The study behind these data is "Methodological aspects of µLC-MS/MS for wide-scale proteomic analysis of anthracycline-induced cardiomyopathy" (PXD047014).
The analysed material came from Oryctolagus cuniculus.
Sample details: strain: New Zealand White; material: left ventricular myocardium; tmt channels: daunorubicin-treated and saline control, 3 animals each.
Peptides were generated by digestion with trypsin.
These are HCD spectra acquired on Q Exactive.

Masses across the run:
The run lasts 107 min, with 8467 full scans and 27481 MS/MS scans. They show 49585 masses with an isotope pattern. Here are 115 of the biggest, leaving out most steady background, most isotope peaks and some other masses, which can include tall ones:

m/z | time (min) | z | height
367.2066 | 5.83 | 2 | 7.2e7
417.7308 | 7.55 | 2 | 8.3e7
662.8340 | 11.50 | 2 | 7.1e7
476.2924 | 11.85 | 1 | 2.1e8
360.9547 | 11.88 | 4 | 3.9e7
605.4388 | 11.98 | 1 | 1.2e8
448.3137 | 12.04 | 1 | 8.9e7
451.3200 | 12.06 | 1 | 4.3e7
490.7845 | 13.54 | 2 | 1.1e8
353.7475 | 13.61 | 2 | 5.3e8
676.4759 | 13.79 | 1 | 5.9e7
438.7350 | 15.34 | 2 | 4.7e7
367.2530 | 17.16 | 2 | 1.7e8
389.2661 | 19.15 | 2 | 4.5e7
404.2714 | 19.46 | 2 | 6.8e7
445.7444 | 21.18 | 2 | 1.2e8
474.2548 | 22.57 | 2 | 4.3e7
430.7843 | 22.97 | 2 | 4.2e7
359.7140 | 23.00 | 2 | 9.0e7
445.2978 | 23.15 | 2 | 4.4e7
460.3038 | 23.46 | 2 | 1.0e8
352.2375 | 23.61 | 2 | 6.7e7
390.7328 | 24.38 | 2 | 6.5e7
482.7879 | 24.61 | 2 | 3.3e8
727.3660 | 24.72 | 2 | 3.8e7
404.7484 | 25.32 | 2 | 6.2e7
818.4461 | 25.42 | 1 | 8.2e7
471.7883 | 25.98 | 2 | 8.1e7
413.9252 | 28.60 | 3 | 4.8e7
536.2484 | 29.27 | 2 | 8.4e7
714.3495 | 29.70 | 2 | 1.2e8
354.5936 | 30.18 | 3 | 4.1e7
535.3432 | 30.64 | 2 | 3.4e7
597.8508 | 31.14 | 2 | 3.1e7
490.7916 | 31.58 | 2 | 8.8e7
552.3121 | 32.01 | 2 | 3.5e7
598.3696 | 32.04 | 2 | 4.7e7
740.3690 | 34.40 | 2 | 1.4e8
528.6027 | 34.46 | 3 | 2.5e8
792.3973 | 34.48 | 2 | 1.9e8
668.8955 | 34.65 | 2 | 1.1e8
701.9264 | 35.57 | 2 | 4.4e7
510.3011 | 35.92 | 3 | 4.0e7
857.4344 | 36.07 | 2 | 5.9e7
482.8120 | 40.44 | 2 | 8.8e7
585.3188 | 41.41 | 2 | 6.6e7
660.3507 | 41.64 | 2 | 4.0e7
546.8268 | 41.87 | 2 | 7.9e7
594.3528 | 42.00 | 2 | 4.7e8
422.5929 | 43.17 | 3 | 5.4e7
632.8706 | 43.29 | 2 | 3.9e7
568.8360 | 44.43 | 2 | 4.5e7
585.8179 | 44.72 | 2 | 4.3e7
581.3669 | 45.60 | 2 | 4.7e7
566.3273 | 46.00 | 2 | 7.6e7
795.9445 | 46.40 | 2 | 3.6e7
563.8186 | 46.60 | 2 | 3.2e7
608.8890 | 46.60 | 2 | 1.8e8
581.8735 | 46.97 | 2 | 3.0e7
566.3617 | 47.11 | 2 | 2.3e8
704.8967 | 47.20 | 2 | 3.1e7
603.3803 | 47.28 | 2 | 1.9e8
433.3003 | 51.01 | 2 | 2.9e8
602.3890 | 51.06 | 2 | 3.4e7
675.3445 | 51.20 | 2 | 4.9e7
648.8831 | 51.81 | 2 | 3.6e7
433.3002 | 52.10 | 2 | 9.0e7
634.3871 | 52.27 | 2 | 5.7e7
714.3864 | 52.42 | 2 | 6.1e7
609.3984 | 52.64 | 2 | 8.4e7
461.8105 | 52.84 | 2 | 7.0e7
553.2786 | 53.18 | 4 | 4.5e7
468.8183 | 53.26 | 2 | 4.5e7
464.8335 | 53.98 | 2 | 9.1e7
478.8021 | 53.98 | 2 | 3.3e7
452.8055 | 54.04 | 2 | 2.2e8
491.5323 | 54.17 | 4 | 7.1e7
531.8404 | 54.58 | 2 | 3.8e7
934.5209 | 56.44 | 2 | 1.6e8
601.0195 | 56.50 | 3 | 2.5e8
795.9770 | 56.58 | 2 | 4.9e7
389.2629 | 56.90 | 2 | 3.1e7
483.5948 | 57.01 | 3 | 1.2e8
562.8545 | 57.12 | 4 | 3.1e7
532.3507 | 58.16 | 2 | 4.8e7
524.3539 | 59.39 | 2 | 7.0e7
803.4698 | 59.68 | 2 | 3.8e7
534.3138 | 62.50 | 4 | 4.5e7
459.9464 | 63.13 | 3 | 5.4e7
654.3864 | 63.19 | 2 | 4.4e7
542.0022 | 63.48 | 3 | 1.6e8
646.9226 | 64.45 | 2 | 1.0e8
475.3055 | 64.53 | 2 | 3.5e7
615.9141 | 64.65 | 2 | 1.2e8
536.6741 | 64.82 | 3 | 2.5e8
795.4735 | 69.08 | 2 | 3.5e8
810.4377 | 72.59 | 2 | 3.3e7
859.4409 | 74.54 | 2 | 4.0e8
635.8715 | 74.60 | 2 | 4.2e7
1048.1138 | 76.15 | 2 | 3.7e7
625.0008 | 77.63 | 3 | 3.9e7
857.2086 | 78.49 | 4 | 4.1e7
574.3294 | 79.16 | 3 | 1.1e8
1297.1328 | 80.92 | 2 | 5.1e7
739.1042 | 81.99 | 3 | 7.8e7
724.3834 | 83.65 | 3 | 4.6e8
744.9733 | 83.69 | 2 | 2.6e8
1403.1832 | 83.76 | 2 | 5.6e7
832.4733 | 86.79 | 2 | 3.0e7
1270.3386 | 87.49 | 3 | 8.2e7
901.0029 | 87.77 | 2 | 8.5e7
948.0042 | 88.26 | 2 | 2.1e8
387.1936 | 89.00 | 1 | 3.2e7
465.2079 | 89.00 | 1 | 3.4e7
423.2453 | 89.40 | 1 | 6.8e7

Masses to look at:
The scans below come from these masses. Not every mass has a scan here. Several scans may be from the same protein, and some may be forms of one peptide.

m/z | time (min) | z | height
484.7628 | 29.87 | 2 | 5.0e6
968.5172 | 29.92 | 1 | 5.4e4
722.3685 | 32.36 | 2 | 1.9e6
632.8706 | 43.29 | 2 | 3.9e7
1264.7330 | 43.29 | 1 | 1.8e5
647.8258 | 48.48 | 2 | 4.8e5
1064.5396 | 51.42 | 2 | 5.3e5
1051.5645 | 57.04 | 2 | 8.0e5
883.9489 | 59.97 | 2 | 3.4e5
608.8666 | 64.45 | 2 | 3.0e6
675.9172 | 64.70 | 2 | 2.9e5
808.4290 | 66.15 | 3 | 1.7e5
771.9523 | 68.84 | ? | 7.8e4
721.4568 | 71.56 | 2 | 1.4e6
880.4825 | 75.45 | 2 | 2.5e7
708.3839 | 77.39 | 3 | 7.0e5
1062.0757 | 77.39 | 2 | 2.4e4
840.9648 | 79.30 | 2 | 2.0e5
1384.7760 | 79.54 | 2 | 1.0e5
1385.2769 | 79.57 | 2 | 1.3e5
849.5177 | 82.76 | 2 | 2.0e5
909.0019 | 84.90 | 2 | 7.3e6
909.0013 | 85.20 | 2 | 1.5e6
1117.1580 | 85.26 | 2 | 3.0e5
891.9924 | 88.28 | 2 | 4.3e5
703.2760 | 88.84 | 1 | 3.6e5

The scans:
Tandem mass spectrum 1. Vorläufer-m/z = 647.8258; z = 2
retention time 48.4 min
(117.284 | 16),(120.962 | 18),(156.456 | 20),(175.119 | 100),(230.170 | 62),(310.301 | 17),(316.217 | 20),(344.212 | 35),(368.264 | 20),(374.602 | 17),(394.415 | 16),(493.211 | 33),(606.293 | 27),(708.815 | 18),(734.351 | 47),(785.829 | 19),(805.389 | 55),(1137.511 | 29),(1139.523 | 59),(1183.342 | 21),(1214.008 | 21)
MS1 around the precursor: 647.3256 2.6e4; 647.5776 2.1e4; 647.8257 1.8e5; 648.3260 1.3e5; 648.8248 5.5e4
Marked peaks: 175.119 [y1]; 344.212 [b1]; 493.211 [b2]; 606.293 [b3]; 734.351 [b4]; 805.389 [b5]; 316.217 [a1]; 230.170 [whole tag]
Candidate: (tmt)-NC(mmts)IQAVSER
Reliability: secure, 99%
Protein: Complement C2 (C2, G1SS66)

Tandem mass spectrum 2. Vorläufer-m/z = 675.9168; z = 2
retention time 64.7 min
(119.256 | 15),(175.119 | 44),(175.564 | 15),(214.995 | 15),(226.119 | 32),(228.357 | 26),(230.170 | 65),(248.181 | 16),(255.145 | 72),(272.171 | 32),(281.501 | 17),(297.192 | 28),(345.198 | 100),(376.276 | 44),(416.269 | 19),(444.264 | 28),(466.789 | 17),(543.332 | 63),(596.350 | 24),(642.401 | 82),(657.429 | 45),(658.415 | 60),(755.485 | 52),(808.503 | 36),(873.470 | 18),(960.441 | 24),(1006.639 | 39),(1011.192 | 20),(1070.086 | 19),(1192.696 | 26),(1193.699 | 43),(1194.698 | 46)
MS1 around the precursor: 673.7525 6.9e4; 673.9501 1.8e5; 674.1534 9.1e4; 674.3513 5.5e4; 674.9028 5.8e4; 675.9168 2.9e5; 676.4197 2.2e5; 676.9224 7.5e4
Marked peaks: 175.119 [y1]; 272.171 [y2]; 596.350 [y6]; 808.503 [y8]; 1006.639 [y10]; 345.198 [b1]; 444.264 [b2]; 543.332 [b3]; 642.401 [b4]; 755.485 [b5]; 255.145 [y2-NH3]; 416.269 [a2]; 226.119 [int PAG]; 230.170 [whole tag]
Candidate: (tmt)-DVVVIPAGVPR
Reliability: secure, 99%
Protein: Malate dehydrogenase (MDH2, U3KMH9)

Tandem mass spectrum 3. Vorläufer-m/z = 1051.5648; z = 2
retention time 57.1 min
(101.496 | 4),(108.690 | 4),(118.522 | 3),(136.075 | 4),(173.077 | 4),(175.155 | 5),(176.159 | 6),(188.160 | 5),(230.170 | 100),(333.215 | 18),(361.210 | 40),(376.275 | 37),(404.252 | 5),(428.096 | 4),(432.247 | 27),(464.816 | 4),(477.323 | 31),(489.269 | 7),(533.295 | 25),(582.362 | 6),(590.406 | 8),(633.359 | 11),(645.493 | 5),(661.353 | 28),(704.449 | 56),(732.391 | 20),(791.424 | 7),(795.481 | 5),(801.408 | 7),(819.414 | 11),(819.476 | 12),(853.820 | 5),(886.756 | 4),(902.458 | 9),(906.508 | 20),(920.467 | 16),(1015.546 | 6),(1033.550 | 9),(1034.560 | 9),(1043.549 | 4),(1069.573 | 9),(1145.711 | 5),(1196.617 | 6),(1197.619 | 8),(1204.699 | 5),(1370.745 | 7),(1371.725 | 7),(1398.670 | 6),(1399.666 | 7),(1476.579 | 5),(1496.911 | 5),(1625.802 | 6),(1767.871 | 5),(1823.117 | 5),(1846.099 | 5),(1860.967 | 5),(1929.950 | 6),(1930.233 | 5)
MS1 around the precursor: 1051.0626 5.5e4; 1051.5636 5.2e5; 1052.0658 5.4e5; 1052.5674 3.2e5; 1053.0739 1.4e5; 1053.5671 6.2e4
Marked peaks: 376.275 [y1]; 477.323 [y2]; 590.406 [y3]; 704.449 [y4]; 819.476 [y5]; 906.508 [y6]; 1069.573 [y7]; 1370.745 [y10]; 361.210 [b1]; 432.247 [b2]; 533.295 [b3]; 661.353 [b4]; 732.391 [b5]; 920.467 [b7]; 1033.550 [b8]; 1196.617 [b9]; 1398.670 [b11]; 1625.802 [b13]; 801.408 [b6-H2O]; 902.458 [b7-H2O]; 1015.546 [b8-H2O]; 333.215 [a1]; 404.252 [a2]; 633.359 [a4]; 136.075 [imm Y]; 230.170 [whole tag]; 1034.560 [b8 13C]; 1197.619 [b9 13C]; 1399.666 [b11 13C]
Candidate: (tmt)-MATQASTLYSN(deam)NITK(tmt)
Reliability: secure, 99%
Protein: NAD(P) transhydrogenase, mitochondrial (NNT, A0A5F9CG18)

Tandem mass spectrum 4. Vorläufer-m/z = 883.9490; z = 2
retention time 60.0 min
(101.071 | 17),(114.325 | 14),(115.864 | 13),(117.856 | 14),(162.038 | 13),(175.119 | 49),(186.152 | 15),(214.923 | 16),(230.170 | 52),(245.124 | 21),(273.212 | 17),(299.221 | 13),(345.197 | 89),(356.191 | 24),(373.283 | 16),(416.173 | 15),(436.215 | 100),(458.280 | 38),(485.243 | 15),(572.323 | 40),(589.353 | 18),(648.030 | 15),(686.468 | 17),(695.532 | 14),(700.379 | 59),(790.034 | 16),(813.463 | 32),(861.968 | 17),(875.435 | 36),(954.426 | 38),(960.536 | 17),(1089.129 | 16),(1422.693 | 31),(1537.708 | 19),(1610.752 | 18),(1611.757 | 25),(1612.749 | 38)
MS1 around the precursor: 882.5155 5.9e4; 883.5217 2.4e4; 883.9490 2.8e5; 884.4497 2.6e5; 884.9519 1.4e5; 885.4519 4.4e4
Marked peaks: 175.119 [y1]; 436.215 [y4]; 954.426 [y8]; 1422.693 [y12]; 345.197 [b1]; 458.280 [b2]; 572.323 [b3]; 700.379 [b4]; 813.463 [b5]; 960.536 [b6]; 245.124 [y2-NH3]; 875.435 [prec-NH3²⁺]; 356.191 [int LNQ]; 101.071 [imm Q]; 230.170 [whole tag]
Candidate: (tmt)-DLNQLFQQDSSSR
Reliability: secure, 99%
Protein: ELKS/RAB6-interacting/CAST family member 1 (ERC1, A0A5F9CMS9)

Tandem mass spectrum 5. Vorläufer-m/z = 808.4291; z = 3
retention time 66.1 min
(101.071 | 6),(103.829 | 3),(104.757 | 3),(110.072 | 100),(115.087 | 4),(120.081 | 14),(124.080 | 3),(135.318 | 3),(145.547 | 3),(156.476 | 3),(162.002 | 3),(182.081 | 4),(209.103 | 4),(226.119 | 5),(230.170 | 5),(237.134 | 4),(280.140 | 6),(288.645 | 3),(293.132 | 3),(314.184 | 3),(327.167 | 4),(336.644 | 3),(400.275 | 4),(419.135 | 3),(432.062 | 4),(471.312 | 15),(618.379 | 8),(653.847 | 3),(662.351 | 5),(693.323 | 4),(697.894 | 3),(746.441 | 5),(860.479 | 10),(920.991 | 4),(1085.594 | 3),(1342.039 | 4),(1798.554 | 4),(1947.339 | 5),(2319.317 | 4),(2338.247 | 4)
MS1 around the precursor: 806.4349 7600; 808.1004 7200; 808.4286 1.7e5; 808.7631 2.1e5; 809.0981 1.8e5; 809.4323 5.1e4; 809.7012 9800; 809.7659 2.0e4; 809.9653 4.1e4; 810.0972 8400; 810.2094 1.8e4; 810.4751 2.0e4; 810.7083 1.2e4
Marked peaks: 182.081 [y1]; 400.275 [b2]; 471.312 [b3]; 618.379 [b4]; 746.441 [b5]; 860.479 [b6]; 1085.594 [b8]; 662.351 [b10²⁺]; 653.847 [b10-NH3²⁺]; 209.103 [int HA]; 226.119 [int PQ]; 237.134 [int HV]; 280.140 [int HAA]; 327.167 [int PQT]; 101.071 [imm Q]; 110.072 [imm H]; 120.081 [imm F]; 230.170 [whole tag]
Candidate: (tmt)-AVAFQNPQTHVIENLHAAAY
Reliability: probable, 90%
Protein: Cytochrome b-c1 complex subunit 2, mitochondrial (LOC100347143, G1SKN0)

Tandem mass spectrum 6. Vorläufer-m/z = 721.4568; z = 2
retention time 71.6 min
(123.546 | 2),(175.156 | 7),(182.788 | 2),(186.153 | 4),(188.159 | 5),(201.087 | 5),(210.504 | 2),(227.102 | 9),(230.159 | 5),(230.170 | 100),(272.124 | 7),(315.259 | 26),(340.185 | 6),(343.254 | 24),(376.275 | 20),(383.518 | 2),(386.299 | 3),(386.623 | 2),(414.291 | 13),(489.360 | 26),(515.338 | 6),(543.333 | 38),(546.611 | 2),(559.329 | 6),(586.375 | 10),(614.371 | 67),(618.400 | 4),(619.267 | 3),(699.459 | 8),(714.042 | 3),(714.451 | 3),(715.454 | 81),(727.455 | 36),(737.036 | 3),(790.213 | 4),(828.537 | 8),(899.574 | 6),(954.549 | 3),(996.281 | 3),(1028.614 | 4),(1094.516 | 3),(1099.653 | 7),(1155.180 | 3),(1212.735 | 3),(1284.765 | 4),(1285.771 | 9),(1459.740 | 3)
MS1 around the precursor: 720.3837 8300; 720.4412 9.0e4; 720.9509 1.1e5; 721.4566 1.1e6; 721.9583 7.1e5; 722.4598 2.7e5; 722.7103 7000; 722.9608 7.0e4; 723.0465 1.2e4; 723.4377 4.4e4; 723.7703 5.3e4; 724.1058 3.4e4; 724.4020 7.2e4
Marked peaks: 376.275 [y1]; 489.360 [y2]; 618.400 [y3]; 715.454 [y4]; 828.537 [y5]; 899.574 [y6]; 1028.614 [y7]; 1099.653 [y8]; 343.254 [b1]; 414.291 [b2]; 543.333 [b3]; 614.371 [b4]; 727.455 [b5]; 315.259 [a1]; 386.299 [a2]; 515.338 [a3]; 586.375 [a4]; 699.459 [a5]; 201.087 [int AE]; 227.102 [int PE]; 272.124 [int AEA]; 340.185 [int IPE]; 230.170 [whole tag]
Candidate: (tmt)-IAEAIPELK(tmt)
Reliability: secure, 99%
Protein: Malate dehydrogenase (MDH2, U3KMH9)

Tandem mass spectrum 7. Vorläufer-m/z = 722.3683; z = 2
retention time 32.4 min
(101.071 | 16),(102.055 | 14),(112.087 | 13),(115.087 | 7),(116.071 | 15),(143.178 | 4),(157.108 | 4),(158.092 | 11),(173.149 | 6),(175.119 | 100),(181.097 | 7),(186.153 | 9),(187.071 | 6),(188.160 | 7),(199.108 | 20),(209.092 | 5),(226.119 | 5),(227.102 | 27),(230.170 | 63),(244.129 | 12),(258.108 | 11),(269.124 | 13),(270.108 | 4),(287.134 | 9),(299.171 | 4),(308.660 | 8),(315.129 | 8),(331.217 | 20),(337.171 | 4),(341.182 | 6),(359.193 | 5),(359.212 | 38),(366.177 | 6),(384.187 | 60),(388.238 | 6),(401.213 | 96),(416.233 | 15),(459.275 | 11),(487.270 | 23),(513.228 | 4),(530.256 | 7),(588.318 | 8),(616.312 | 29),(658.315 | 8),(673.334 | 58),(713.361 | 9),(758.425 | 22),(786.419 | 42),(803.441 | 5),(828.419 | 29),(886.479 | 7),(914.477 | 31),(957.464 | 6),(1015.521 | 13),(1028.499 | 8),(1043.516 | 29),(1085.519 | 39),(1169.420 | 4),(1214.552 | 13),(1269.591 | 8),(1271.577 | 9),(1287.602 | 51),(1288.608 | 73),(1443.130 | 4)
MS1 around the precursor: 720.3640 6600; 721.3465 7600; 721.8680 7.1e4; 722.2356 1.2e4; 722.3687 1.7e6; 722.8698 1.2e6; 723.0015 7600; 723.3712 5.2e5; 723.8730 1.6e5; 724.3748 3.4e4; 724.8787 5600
Marked peaks: 175.119 [y1]; 401.213 [y3]; 530.256 [y4]; 658.315 [y5]; 828.419 [y7]; 957.464 [y8]; 1028.499 [y9]; 1085.519 [y10]; 359.212 [b1]; 416.233 [b2]; 487.270 [b3]; 616.312 [b4]; 673.334 [b5]; 786.419 [b6]; 914.477 [b7]; 1043.516 [b8]; 157.108 [y1-H2O]; 158.092 [y1-NH3]; 287.134 [y2-NH3]; 384.187 [y3-NH3]; 513.228 [y4-NH3]; 331.217 [a1]; 388.238 [a2]; 459.275 [a3]; 588.318 [a4]; 758.425 [a6]; 886.479 [a7]; 1015.521 [a8]; 713.361 [prec-H2O²⁺]; 187.071 [int EG]; 199.108 [int EP-CO]; 209.092 [int EP-H2O]; 227.102 [int EP]; 258.108 [int QE]; 299.171 [int GLQ]; 315.129 [int GAEG]; 101.071 [imm Q]; 102.055 [imm E]; 112.087 [imm R-NH3]; 230.170 [whole tag]
Candidate: (tmt)-EGAEGLQEPER
Reliability: secure, 99%
Protein: Nestin (NES, G1SFG7)

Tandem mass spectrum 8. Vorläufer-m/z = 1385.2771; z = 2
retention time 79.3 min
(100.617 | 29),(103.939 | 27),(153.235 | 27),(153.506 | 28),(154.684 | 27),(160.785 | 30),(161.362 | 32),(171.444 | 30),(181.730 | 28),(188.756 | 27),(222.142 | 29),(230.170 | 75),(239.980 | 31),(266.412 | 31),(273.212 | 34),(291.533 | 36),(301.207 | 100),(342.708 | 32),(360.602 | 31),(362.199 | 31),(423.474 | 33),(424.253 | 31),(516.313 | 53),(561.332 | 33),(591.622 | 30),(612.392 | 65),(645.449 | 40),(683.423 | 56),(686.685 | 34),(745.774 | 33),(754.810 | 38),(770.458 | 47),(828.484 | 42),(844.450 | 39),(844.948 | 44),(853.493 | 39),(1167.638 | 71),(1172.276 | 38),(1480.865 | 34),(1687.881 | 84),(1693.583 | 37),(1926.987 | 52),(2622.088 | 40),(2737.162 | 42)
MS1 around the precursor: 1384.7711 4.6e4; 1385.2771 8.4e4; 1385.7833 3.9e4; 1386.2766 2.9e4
Marked peaks: 516.313 [y4]; 1167.638 [y11]; 1687.881 [y16]; 844.450 [y16²⁺]; 301.207 [b1]; 612.392 [b4]; 683.423 [b5]; 770.458 [b6]; 853.493 [b7-H2O]; 273.212 [a1]; 230.170 [whole tag]; 844.948 [y16²⁺ 13C]
Candidate: (tmt)-APTLASTPIPPTPQPPIAASDVELR via the M+1 peak
Reliability: probable, 90%
Protein: Nestin (NES, G1SFG7)

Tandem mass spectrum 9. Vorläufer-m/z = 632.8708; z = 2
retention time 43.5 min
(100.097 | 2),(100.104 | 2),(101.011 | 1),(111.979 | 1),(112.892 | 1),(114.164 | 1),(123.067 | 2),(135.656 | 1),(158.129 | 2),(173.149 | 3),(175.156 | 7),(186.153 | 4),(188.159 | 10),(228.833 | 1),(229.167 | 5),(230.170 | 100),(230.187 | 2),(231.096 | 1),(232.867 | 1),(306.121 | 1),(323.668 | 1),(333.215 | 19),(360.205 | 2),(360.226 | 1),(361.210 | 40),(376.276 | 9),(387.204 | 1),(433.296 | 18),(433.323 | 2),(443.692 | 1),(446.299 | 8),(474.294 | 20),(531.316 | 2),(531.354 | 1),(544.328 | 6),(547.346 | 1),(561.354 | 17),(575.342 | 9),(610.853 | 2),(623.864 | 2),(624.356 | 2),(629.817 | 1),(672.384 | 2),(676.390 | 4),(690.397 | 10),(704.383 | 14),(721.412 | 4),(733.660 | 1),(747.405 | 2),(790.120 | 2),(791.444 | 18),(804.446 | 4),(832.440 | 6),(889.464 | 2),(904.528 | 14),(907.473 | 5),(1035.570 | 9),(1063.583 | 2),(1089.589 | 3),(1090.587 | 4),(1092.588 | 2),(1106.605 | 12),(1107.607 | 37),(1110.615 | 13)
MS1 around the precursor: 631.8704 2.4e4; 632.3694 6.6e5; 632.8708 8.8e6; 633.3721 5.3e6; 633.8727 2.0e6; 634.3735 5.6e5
Marked peaks: 376.276 [y1]; 433.296 [y2]; 561.354 [y3]; 690.397 [y4]; 791.444 [y5]; 904.528 [y6]; 361.210 [b1]; 474.294 [b2]; 575.342 [b3]; 704.383 [b4]; 832.440 [b5]; 889.464 [b6]; 544.328 [y3-NH3]; 672.384 [y4-H2O]; 333.215 [a1]; 446.299 [a2]; 547.346 [a3]; 676.390 [a4]; 804.446 [a5]; 623.864 [prec-H2O²⁺]; 624.356 [prec-NH3²⁺]; 231.096 [int TE]; 230.170 [whole tag]
Candidate: (tmt)-MLTEQGK(tmt)
Reliability: secure, 99%
Protein: NAD(P) transhydrogenase, mitochondrial (NNT, A0A5F9CG18)

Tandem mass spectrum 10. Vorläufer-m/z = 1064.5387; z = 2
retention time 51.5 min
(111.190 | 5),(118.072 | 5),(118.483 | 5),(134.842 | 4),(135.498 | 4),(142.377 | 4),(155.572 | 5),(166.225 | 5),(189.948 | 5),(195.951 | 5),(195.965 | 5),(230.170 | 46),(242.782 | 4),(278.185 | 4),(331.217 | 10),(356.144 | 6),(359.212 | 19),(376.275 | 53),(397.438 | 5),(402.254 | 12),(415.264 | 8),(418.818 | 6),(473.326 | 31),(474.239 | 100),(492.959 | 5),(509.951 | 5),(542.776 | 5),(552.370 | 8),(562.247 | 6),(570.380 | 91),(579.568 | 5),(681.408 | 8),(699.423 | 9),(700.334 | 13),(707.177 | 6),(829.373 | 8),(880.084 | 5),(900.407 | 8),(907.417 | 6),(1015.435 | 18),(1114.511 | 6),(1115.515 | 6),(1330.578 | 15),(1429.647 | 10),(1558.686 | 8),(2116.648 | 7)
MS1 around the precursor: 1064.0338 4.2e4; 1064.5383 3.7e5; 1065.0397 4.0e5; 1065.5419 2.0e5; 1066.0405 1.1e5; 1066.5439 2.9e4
Marked peaks: 376.275 [y1]; 473.326 [y2]; 570.380 [y3]; 699.423 [y4]; 359.212 [b1]; 474.239 [b2]; 700.334 [b4]; 829.373 [b5]; 900.407 [b6]; 1015.435 [b7]; 1114.511 [b8]; 1330.578 [b10]; 1429.647 [b11]; 1558.686 [b12]; 552.370 [y3-H2O]; 681.408 [y4-H2O]; 331.217 [a1]; 356.144 [int PEE]; 230.170 [whole tag]; 1115.515 [b8 13C]
Candidate: (tmt)-EDPEEADVSEVEPPK(tmt)
Reliability: secure, 99%
Protein: Nestin (NES, G1SFG7)

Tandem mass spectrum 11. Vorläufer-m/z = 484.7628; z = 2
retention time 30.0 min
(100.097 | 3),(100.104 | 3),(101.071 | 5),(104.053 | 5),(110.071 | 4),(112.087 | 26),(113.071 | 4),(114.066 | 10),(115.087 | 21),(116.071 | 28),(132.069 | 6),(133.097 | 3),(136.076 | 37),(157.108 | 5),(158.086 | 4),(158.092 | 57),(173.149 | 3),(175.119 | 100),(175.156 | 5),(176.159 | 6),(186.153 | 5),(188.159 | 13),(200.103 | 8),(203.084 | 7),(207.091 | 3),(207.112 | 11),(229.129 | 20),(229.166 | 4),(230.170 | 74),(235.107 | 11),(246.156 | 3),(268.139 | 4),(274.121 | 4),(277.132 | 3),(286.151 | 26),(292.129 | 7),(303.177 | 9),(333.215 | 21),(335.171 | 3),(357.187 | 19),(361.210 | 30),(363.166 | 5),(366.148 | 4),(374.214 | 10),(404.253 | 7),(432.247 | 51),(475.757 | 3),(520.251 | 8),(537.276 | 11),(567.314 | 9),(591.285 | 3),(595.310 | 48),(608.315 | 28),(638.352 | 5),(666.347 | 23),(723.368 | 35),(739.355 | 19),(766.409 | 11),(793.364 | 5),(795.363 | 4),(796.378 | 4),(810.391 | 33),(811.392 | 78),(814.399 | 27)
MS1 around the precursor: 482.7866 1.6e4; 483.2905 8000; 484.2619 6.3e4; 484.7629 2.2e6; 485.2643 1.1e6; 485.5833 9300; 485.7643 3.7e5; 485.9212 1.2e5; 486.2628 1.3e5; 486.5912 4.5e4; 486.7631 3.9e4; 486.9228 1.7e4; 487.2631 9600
Marked peaks: 175.119 [y1]; 246.156 [y2]; 303.177 [y3]; 374.214 [y4]; 537.276 [y5]; 608.315 [y6]; 361.210 [b1]; 432.247 [b2]; 595.310 [b3]; 666.347 [b4]; 723.368 [b5]; 157.108 [y1-H2O]; 158.092 [y1-NH3]; 229.129 [y2-NH3]; 286.151 [y3-NH3]; 357.187 [y4-NH3]; 520.251 [y5-NH3]; 591.285 [y6-NH3]; 333.215 [a1]; 404.253 [a2]; 567.314 [a3]; 638.352 [a4]; 475.757 [prec-H2O²⁺]; 200.103 [int AGA]; 207.112 [int AY-CO]; 235.107 [int AY]; 292.129 [int YAG]; 363.166 [int AYAG]; 104.053 [imm M]; 112.087 [imm R-NH3]; 136.076 [imm Y]; 230.170 [whole tag]
Candidate: (tmt)-MAYAGAR
Reliability: secure, 99%
Protein: Malate dehydrogenase (MDH2, U3KMH9)

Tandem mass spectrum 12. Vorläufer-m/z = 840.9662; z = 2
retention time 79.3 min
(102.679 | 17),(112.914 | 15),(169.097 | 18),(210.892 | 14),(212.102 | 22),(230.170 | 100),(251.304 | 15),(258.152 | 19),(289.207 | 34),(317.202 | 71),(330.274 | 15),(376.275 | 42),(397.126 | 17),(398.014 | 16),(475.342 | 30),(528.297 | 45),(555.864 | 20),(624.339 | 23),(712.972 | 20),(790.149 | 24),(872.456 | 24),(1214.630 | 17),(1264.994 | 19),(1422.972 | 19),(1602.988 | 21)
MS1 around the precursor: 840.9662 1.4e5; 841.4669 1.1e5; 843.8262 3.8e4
Marked peaks: 376.275 [y1]; 475.342 [y2]; 624.339 [y3]; 872.456 [y5]; 317.202 [b1]; 528.297 [b3]; 289.207 [a1]; 230.170 [whole tag]
Candidate: (tmt)-SPNPALTFC(mmts)VK(tmt)
Reliability: probable, 95%
Protein: Pleckstrin homology-like domain family B member 1 (PHLDB1, A0A5F9DDJ2)

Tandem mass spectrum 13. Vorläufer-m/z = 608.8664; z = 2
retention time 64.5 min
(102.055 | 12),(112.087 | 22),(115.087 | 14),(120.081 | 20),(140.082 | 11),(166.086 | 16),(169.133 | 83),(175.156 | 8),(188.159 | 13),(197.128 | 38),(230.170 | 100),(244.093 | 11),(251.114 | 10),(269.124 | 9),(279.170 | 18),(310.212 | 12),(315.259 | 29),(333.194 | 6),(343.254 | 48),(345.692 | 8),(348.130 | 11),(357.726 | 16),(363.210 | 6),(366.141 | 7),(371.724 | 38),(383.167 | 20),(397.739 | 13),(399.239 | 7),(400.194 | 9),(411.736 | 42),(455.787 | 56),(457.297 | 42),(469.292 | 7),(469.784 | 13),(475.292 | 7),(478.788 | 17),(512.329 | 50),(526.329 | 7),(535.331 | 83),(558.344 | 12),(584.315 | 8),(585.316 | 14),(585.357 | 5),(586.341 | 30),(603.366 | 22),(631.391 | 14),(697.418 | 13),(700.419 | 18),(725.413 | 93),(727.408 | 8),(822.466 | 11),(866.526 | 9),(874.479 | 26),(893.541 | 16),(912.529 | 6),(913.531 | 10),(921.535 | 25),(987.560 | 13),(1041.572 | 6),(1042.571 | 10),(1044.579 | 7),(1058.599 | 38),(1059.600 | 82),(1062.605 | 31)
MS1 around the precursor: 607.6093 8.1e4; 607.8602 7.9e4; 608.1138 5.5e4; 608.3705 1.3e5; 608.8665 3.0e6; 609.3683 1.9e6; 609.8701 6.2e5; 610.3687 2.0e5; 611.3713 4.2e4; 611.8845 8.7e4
Marked peaks: 166.086 [y1]; 279.170 [y2]; 475.292 [y4]; 631.391 [y5]; 874.479 [y7]; 343.254 [b1]; 457.297 [b2]; 586.341 [b3]; 371.724 [b4²⁺]; 469.784 [b6²⁺]; 526.329 [b7²⁺]; 725.413 [b4-NH3]; 363.210 [b4-NH3²⁺]; 822.466 [b5-NH3]; 411.736 [b5-NH3²⁺]; 921.535 [b6-NH3]; 315.259 [a1]; 558.344 [a3]; 310.212 [int PVI]; 400.194 [int NER]; 102.055 [imm E]; 112.087 [imm R-NH3]; 120.081 [imm F]; 230.170 [whole tag]
Candidate: (tmt)-INERPVIF
Reliability: secure, 98%
Protein: Malic enzyme (ME2, G1T3A6)

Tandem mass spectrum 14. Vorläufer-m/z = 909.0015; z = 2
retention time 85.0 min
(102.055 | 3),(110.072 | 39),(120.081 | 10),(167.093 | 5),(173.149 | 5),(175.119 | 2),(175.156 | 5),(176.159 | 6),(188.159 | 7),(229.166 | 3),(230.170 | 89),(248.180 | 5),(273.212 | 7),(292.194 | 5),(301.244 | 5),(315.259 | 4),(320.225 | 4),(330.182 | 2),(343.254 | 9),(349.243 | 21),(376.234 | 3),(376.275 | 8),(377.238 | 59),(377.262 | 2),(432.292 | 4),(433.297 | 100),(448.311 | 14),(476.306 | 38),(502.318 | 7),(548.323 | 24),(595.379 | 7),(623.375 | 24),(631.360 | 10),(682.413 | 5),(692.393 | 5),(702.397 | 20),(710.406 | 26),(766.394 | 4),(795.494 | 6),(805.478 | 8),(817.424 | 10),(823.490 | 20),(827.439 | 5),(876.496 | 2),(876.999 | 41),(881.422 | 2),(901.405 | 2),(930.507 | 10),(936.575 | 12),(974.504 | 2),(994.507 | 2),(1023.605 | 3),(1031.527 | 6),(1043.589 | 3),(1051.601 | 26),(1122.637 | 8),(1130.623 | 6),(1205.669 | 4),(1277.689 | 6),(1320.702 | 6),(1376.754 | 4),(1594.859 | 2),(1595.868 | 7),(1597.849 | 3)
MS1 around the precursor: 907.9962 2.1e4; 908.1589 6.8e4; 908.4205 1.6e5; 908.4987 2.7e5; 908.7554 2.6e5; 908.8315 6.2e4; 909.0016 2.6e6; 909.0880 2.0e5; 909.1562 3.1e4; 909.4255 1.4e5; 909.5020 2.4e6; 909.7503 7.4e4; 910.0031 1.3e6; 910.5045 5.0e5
Marked peaks: 376.275 [y1]; 433.297 [y2]; 548.323 [y3]; 766.394 [y5]; 881.422 [y6]; 994.507 [y7]; 377.238 [b1]; 476.306 [b2]; 623.375 [b3]; 710.406 [b4]; 823.490 [b5]; 936.575 [b6]; 1051.601 [b7]; 1122.637 [b8]; 631.360 [y4-CH4SO]; 702.397 [y5-CH4SO]; 817.424 [y6-CH4SO]; 930.507 [y7-CH4SO]; 1043.589 [y8-CH4SO]; 1130.623 [y9-CH4SO]; 1277.689 [y10-CH4SO]; 1376.754 [y11-CH4SO]; 692.393 [b4-H2O]; 805.478 [b5-H2O]; 1205.669 [b9-CH4SO]; 1320.702 [b10-CH4SO]; 349.243 [a1]; 448.311 [a2]; 595.379 [a3]; 682.413 [a4]; 795.494 [a5]; 1023.605 [a7]; 876.999 [prec-CH4SO²⁺]; 120.081 [imm F]; 230.170 [whole tag]
Candidate: (tmt)-FVFSLLDAM(ox)N(deam)GK(tmt)
Reliability: secure, 99%
Protein: Malate dehydrogenase (MDH2, U3KMH9)

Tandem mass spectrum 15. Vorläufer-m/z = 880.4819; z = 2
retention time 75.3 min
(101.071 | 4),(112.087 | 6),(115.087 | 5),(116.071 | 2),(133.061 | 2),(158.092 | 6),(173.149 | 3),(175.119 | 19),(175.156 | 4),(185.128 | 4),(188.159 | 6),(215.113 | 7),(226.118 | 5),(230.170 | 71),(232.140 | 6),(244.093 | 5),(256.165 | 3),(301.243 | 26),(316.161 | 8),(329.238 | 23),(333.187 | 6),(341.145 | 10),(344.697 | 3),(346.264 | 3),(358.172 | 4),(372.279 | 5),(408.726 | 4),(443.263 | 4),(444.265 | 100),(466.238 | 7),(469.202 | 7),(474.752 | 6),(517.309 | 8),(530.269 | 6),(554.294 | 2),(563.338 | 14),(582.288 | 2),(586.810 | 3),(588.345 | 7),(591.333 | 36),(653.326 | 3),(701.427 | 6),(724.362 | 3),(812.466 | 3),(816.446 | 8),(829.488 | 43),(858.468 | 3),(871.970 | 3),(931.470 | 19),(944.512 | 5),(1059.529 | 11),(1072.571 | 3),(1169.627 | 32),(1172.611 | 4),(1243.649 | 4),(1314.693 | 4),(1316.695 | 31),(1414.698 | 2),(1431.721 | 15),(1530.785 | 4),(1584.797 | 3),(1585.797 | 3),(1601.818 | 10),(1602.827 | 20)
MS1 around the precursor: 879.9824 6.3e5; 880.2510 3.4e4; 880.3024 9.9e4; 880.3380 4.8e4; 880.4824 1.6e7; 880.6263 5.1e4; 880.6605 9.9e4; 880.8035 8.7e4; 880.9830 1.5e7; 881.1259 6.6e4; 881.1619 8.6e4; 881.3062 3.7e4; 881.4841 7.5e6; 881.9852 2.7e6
Marked peaks: 175.119 [y1]; 232.140 [y2]; 333.187 [y3]; 517.309 [y5]; 588.345 [y6]; 701.427 [y7]; 829.488 [y8]; 944.512 [y9]; 1072.571 [y10]; 1169.627 [y11]; 1316.695 [y12]; 1431.721 [y13]; 329.238 [b1]; 444.265 [b2]; 591.333 [b3]; 816.446 [b5]; 931.470 [b6]; 1059.529 [b7]; 1172.611 [b8]; 1243.649 [b9]; 1314.693 [b10]; 158.092 [y1-NH3]; 215.113 [y2-NH3]; 316.161 [y3-NH3]; 812.466 [y8-NH3]; 1414.698 [y13-NH3]; 301.243 [a1]; 563.338 [a3]; 871.970 [prec-NH3²⁺]; 185.128 [int LA]; 226.118 [int PQ]; 244.093 [int QD]; 256.165 [int LAA]; 341.145 [int PQD]; 469.202 [int PQDQ]; 582.288 [int PQDQL]; 653.326 [int PQDQLA]; 101.071 [imm Q]; 112.087 [imm R-NH3]; 230.170 [whole tag]
Candidate: (tmt)-VDFPQDQLAALTGR
Reliability: secure, 99%
Protein: Malate dehydrogenase (MDH2, U3KMH9)

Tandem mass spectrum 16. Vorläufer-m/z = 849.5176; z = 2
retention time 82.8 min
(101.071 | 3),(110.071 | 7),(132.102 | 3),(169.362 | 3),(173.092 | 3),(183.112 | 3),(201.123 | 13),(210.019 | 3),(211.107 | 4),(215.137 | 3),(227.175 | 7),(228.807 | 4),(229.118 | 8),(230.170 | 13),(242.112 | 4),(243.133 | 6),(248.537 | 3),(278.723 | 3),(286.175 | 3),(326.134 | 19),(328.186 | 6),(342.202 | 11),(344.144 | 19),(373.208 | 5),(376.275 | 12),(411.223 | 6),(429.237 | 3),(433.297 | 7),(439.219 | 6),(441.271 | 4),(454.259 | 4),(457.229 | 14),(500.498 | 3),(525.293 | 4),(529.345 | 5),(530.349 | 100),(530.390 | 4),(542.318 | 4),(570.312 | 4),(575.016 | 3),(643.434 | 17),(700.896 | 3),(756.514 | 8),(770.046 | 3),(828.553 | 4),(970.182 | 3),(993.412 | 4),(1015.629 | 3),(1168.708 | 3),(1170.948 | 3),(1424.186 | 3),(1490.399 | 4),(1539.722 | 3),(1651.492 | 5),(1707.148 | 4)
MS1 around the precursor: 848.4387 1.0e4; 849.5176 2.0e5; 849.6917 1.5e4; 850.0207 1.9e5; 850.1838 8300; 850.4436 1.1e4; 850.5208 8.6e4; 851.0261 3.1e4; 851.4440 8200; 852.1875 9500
Marked peaks: 376.275 [y1]; 433.297 [y2]; 530.349 [y3]; 643.434 [y4]; 756.514 [y5]; 1015.629 [y8]; 229.118 [b2]; 344.144 [b3]; 457.229 [b4]; 570.312 [b5]; 211.107 [b2-H2O]; 326.134 [b3-H2O]; 439.219 [b4-H2O]; 201.123 [a2]; 542.318 [a5]; 173.092 [int TA]; 227.175 [int IL]; 286.175 [int TAL]; 328.186 [int VDI]; 342.202 [int DIL]; 373.208 [int ISTA]; 441.271 [int VDIL]; 230.170 [whole tag]
Candidate: EVDILISTALIPGK(tmt)
Reliability: secure, 99%
Protein: NAD(P) transhydrogenase, mitochondrial (NNT, A0A5F9CG18)

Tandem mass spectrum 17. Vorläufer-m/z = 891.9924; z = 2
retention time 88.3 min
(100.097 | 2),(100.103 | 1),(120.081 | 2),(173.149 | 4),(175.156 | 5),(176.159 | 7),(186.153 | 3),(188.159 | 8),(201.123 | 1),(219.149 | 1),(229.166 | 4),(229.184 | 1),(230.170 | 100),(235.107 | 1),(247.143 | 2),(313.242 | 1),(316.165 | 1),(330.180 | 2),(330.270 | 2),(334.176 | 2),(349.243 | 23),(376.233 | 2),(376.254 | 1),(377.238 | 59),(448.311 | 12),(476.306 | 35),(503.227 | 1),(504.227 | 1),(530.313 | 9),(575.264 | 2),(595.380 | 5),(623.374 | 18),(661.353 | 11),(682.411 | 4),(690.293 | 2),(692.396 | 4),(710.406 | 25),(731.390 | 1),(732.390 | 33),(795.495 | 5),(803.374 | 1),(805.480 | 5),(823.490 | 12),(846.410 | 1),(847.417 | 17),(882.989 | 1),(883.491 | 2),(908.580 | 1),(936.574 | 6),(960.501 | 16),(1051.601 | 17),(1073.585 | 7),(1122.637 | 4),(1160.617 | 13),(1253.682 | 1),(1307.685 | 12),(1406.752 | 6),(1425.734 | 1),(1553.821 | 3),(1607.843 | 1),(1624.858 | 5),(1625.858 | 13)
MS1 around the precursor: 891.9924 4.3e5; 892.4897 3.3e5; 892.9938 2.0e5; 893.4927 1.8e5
Marked peaks: 530.313 [y3]; 661.353 [y4]; 732.390 [y5]; 847.417 [y6]; 960.501 [y7]; 1073.585 [y8]; 1160.617 [y9]; 1307.685 [y10]; 1406.752 [y11]; 377.238 [b1]; 476.306 [b2]; 623.374 [b3]; 710.406 [b4]; 823.490 [b5]; 936.574 [b6]; 1051.601 [b7]; 1122.637 [b8]; 1253.682 [b9]; 692.396 [b4-H2O]; 805.480 [b5-H2O]; 349.243 [a1]; 448.311 [a2]; 595.380 [a3]; 682.411 [a4]; 795.495 [a5]; 908.580 [a6]; 882.989 [prec-H2O²⁺]; 883.491 [prec-NH3²⁺]; 201.123 [int SL]; 219.149 [int VF-CO]; 235.107 [int FS]; 247.143 [int VF]; 316.165 [int VFS-H2O]; 334.176 [int VFS]; 120.081 [imm F]; 230.170 [whole tag]
Candidate: (tmt)-FVFSLLDAMN(-nh3)GK(tmt)
Reliability: uncertain, 40%
Protein: Malate dehydrogenase (MDH2, U3KMH9), if the peptide is right

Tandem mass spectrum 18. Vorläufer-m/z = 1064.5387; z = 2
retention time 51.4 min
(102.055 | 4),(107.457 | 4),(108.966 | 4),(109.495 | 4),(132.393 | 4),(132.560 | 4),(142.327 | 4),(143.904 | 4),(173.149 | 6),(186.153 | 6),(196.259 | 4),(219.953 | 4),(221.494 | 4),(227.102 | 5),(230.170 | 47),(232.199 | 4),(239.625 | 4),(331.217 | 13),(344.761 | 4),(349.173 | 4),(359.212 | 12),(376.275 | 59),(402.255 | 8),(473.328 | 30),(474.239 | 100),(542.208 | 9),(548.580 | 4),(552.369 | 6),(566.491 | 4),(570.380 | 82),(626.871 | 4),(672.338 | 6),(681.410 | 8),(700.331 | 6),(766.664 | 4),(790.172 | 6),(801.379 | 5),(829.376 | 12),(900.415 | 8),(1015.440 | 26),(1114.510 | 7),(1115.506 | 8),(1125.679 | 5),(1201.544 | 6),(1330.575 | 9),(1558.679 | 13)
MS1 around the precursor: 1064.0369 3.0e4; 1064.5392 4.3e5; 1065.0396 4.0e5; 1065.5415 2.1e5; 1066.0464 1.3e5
The same precursor as scan 10 and at about the same time. The peaks in common include that scan's b6, b7, b8, b10, b12, y1, y2 and y3.
Marked peaks: 376.275 [y1]; 473.328 [y2]; 570.380 [y3]; 359.212 [b1]; 474.239 [b2]; 700.331 [b4]; 829.376 [b5]; 900.415 [b6]; 1015.440 [b7]; 1114.510 [b8]; 1201.544 [b9]; 1330.575 [b10]; 1558.679 [b12]; 552.369 [y3-H2O]; 681.410 [y4-H2O]; 331.217 [a1]; 672.338 [a4]; 801.379 [a5]; 227.102 [int PE]; 542.208 [int PEEAD]; 102.055 [imm E]; 230.170 [whole tag]; 1115.506 [b8 13C]
Candidate: (tmt)-EDPEEADVSEVEPPK(tmt)
Reliability: secure, 99%
Protein: Nestin (NES, G1SFG7)

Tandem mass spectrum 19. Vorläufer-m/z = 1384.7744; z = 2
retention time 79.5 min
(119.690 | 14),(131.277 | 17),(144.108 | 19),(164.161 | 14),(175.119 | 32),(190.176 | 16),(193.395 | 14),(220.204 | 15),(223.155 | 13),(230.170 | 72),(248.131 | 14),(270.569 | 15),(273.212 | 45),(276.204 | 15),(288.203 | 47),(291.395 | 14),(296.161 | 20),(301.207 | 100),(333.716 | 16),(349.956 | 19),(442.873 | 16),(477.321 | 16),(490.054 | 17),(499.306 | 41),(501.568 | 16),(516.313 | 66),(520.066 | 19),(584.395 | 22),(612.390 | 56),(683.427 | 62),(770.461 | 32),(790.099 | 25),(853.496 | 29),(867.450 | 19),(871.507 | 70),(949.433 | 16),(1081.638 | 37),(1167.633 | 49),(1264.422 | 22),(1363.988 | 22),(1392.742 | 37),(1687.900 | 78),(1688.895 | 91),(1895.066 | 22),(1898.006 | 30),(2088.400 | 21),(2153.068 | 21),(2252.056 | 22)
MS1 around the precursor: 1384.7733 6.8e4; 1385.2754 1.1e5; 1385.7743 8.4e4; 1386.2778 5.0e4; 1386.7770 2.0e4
Marked peaks: 175.119 [y1]; 288.203 [y2]; 516.313 [y4]; 1167.633 [y11]; 1392.742 [y13]; 1687.900 [y16]; 301.207 [b1]; 499.306 [b3]; 612.390 [b4]; 683.427 [b5]; 770.461 [b6]; 871.507 [b7]; 1081.638 [b9]; 853.496 [b7-H2O]; 273.212 [a1]; 584.395 [a4]; 296.161 [int PPT]; 230.170 [whole tag]; 1688.895 [y16 13C]
Candidate: (tmt)-APTLASTPIPPTPQPPIAASDVELR
Reliability: secure, 99%
Protein: Nestin (NES, G1SFG7)

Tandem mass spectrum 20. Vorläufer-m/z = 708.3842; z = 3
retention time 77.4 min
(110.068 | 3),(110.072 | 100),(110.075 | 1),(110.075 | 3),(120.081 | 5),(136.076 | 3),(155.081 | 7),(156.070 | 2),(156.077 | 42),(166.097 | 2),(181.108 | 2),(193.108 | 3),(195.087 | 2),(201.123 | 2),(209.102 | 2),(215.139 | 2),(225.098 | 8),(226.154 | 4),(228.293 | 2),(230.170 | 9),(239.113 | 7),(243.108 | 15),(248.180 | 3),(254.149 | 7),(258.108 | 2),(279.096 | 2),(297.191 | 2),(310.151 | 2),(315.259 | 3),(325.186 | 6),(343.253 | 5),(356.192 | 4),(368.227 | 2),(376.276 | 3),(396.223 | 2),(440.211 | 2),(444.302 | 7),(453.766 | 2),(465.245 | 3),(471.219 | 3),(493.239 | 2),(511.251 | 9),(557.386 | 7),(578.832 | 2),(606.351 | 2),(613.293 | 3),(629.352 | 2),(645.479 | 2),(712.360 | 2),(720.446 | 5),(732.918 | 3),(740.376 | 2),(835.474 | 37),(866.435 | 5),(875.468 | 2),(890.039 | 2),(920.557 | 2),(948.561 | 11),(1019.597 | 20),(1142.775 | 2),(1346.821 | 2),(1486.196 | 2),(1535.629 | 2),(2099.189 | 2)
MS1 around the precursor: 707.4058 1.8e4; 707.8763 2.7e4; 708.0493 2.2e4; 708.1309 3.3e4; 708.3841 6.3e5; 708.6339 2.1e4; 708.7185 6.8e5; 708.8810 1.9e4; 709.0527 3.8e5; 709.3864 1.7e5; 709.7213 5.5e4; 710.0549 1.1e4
Marked peaks: 156.077 [y1]; 243.108 [y2]; 356.192 [y3]; 471.219 [y4]; 613.293 [y6]; 712.360 [y7]; 866.435 [y9]; 343.253 [b1]; 444.302 [b2]; 557.386 [b3]; 720.446 [b4]; 835.474 [b5]; 948.561 [b6]; 1019.597 [b7]; 578.832 [b8²⁺]; 629.352 [b9²⁺]; 225.098 [y2-H2O]; 875.468 [b15-H2O²⁺]; 315.259 [a1]; 155.081 [int PG]; 181.108 [int AH-CO]; 201.123 [int LS]; 209.102 [int AH]; 215.139 [int TL]; 239.113 [int HT]; 254.149 [int PGV]; 258.108 [int AAD]; 279.096 [int YD]; 310.151 [int AHT]; 325.186 [int PGVA]; 396.223 [int PGVAA]; 511.251 [int PGVAAD]; 110.072 [imm H]; 136.076 [imm Y]; 230.170 [whole tag]
Candidate: (tmt)-LTLYDIAHTPGVAADLSH
Reliability: secure, 99%
Protein: Malate dehydrogenase (MDH2, U3KMH9)

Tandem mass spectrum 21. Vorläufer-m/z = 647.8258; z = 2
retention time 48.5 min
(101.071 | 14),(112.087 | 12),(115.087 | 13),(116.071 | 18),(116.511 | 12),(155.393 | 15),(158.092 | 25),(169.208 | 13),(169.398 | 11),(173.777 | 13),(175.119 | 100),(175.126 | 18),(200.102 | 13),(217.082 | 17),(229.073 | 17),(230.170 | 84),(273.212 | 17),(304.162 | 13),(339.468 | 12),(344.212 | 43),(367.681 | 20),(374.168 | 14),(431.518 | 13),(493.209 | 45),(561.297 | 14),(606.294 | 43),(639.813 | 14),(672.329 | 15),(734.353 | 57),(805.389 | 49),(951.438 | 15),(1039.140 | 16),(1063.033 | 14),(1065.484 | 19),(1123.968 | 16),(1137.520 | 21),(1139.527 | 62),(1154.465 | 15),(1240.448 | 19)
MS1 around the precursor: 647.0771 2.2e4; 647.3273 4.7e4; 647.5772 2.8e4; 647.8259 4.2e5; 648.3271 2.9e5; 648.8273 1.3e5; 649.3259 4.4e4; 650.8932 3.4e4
Same precursor as scan 1 and at about the same time. The peaks in common include scan 1's b1, b2, b3, b4, b5 and y1.
Marked peaks: 175.119 [y1]; 304.162 [y2]; 561.297 [y5]; 951.438 [y8]; 344.212 [b1]; 493.209 [b2]; 606.294 [b3]; 734.353 [b4]; 805.389 [b5]; 158.092 [y1-NH3]; 374.168 [y3-NH3]; 672.329 [y6-NH3]; 200.102 [int QA]; 217.082 [int SE]; 101.071 [imm Q]; 112.087 [imm R-NH3]; 230.170 [whole tag]
Candidate: (tmt)-NC(mmts)IQAVSER
Reliability: secure, 99%
Protein: Complement C2 (C2, G1SS66)

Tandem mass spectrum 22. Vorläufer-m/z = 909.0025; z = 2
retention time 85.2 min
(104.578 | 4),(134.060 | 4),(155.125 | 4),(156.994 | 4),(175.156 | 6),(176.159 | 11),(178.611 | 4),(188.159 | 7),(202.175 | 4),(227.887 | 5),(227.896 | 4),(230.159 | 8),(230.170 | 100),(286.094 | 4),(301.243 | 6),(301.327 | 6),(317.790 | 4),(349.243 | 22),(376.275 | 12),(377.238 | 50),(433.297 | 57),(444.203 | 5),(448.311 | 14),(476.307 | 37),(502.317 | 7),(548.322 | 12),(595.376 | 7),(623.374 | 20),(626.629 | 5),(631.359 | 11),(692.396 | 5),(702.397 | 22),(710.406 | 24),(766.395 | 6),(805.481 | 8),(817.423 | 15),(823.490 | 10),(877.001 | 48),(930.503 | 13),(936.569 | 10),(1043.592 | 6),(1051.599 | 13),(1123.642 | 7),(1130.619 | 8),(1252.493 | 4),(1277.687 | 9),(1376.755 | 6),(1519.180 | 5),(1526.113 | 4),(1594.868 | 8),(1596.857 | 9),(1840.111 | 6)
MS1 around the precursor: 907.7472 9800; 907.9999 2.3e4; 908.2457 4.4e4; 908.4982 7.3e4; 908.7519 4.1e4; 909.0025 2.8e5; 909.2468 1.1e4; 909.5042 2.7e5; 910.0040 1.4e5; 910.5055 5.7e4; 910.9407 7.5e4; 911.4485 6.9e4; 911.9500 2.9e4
The same precursor as scan 14 and at about the same time. Shared peaks include scan 14's b4, b5, b6, b7, y1, y2, y3 and y5.
Marked peaks: 376.275 [y1]; 433.297 [y2]; 548.322 [y3]; 766.395 [y5]; 377.238 [b1]; 476.307 [b2]; 623.374 [b3]; 710.406 [b4]; 823.490 [b5]; 936.569 [b6]; 1051.599 [b7]; 631.359 [y4-CH4SO]; 702.397 [y5-CH4SO]; 817.423 [y6-CH4SO]; 930.503 [y7-CH4SO]; 1043.592 [y8-CH4SO]; 1130.619 [y9-CH4SO]; 1277.687 [y10-CH4SO]; 1376.755 [y11-CH4SO]; 692.396 [b4-H2O]; 805.481 [b5-H2O]; 349.243 [a1]; 448.311 [a2]; 595.376 [a3]; 877.001 [prec-CH4SO²⁺]; 230.170 [whole tag]
Candidate: (tmt)-FVFSLLDAM(ox)N(deam)GK(tmt)
Reliability: probable, 90%
Protein: Malate dehydrogenase (MDH2, U3KMH9)

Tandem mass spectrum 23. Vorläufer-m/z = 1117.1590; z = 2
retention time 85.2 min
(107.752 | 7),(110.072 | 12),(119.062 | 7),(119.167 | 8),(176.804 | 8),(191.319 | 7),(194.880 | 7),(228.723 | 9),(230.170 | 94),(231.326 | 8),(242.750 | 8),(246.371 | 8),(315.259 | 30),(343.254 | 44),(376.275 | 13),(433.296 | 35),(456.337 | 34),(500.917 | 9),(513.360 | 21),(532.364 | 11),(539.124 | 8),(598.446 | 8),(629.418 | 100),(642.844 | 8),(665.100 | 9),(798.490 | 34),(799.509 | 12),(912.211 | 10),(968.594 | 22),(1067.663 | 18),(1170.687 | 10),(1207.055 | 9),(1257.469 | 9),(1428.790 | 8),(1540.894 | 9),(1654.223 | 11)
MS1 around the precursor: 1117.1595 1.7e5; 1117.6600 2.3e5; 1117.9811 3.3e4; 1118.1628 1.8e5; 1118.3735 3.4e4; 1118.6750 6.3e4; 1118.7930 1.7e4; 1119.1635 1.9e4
Marked peaks: 376.275 [y1]; 433.296 [y2]; 532.364 [y3]; 629.418 [y4]; 343.254 [b1]; 456.337 [b2]; 513.360 [b3]; 798.490 [b6]; 968.594 [b8]; 1067.663 [b9]; 1540.894 [b14-CH4SO]; 315.259 [a1]; 230.170 [whole tag]
Candidate: (tmt)-ILGLGDLGVYGM(ox)GIPVGK(tmt)
Reliability: secure, 99%
Protein: Malic enzyme (ME2, G1T3A6)

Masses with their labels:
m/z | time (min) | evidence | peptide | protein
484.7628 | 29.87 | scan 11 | (tmt)-MAYAGAR | MDH2
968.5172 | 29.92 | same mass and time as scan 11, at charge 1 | (tmt)-MAYAGAR | MDH2
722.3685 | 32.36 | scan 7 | (tmt)-EGAEGLQEPER | NES
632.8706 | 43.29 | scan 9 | (tmt)-MLTEQGK(tmt) | NNT
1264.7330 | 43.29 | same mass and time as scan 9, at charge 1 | (tmt)-MLTEQGK(tmt) | NNT
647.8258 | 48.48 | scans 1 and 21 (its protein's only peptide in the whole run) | (tmt)-NC(mmts)IQAVSER | Complement C2 (G1SS66) (rests on one peptide)
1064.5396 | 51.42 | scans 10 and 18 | (tmt)-EDPEEADVSEVEPPK(tmt) | NES
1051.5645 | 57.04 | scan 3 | (tmt)-MATQASTLYSN(deam)NITK(tmt) | NNT
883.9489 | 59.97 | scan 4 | (tmt)-DLNQLFQQDSSSR | ERC1
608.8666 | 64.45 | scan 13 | (tmt)-INERPVIF | ME2
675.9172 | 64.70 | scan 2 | (tmt)-DVVVIPAGVPR | MDH2
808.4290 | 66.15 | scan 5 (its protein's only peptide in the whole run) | (tmt)-AVAFQNPQTHVIENLHAAAY | Cytochrome b-c1 complex subunit 2, mitochondrial (G1SKN0) (rests on one peptide)
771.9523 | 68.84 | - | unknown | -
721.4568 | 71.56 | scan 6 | (tmt)-IAEAIPELK(tmt) | MDH2
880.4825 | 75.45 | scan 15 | (tmt)-VDFPQDQLAALTGR | MDH2
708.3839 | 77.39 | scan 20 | (tmt)-LTLYDIAHTPGVAADLSH | MDH2
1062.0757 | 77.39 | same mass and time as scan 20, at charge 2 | (tmt)-LTLYDIAHTPGVAADLSH | MDH2
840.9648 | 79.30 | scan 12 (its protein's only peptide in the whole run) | (tmt)-SPNPALTFC(mmts)VK(tmt) | PHLDB1 (rests on one peptide)
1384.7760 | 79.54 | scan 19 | (tmt)-APTLASTPIPPTPQPPIAASDVELR | NES
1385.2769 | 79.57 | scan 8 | (tmt)-APTLASTPIPPTPQPPIAASDVELR via the M+1 peak | NES
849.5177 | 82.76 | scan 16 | EVDILISTALIPGK(tmt) | NNT
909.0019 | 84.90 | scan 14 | (tmt)-FVFSLLDAM(ox)N(deam)GK(tmt) | MDH2
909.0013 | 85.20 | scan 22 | (tmt)-FVFSLLDAM(ox)N(deam)GK(tmt) | MDH2
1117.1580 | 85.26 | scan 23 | (tmt)-ILGLGDLGVYGM(ox)GIPVGK(tmt) | ME2
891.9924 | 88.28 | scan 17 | (tmt)-FVFSLLDAMN(-nh3)GK(tmt) (only a guess) | MDH2, if the peptide is right
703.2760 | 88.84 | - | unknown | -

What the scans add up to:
- Scans 2, 6, 11, 14, 15, 20 and 22: 6 peptides of Malate dehydrogenase (MDH2, U3KMH9). These scans cover residues 53-70, 94-104, 216-229, 251-269 and 316-324 of its 384 residues. Scan 17 may belong here too.
- Scans 3, 9 and 16: 3 peptides of NAD(P) transhydrogenase, mitochondrial (NNT, A0A5F9CG18). These scans cover residues 310-323, 380-394 and 950-956 of its 1098 residues.
- Scans 7, 8, 10, 18 and 19: 3 peptides of Nestin (NES, G1SFG7). These scans cover residues 373-397, 921-931 and 1020-1034 of its 1490 residues.
- Scans 13 and 23: 2 peptides of Malic enzyme (ME2, G1T3A6). These scans cover residues 166-183 and 410-417 of its 574 residues.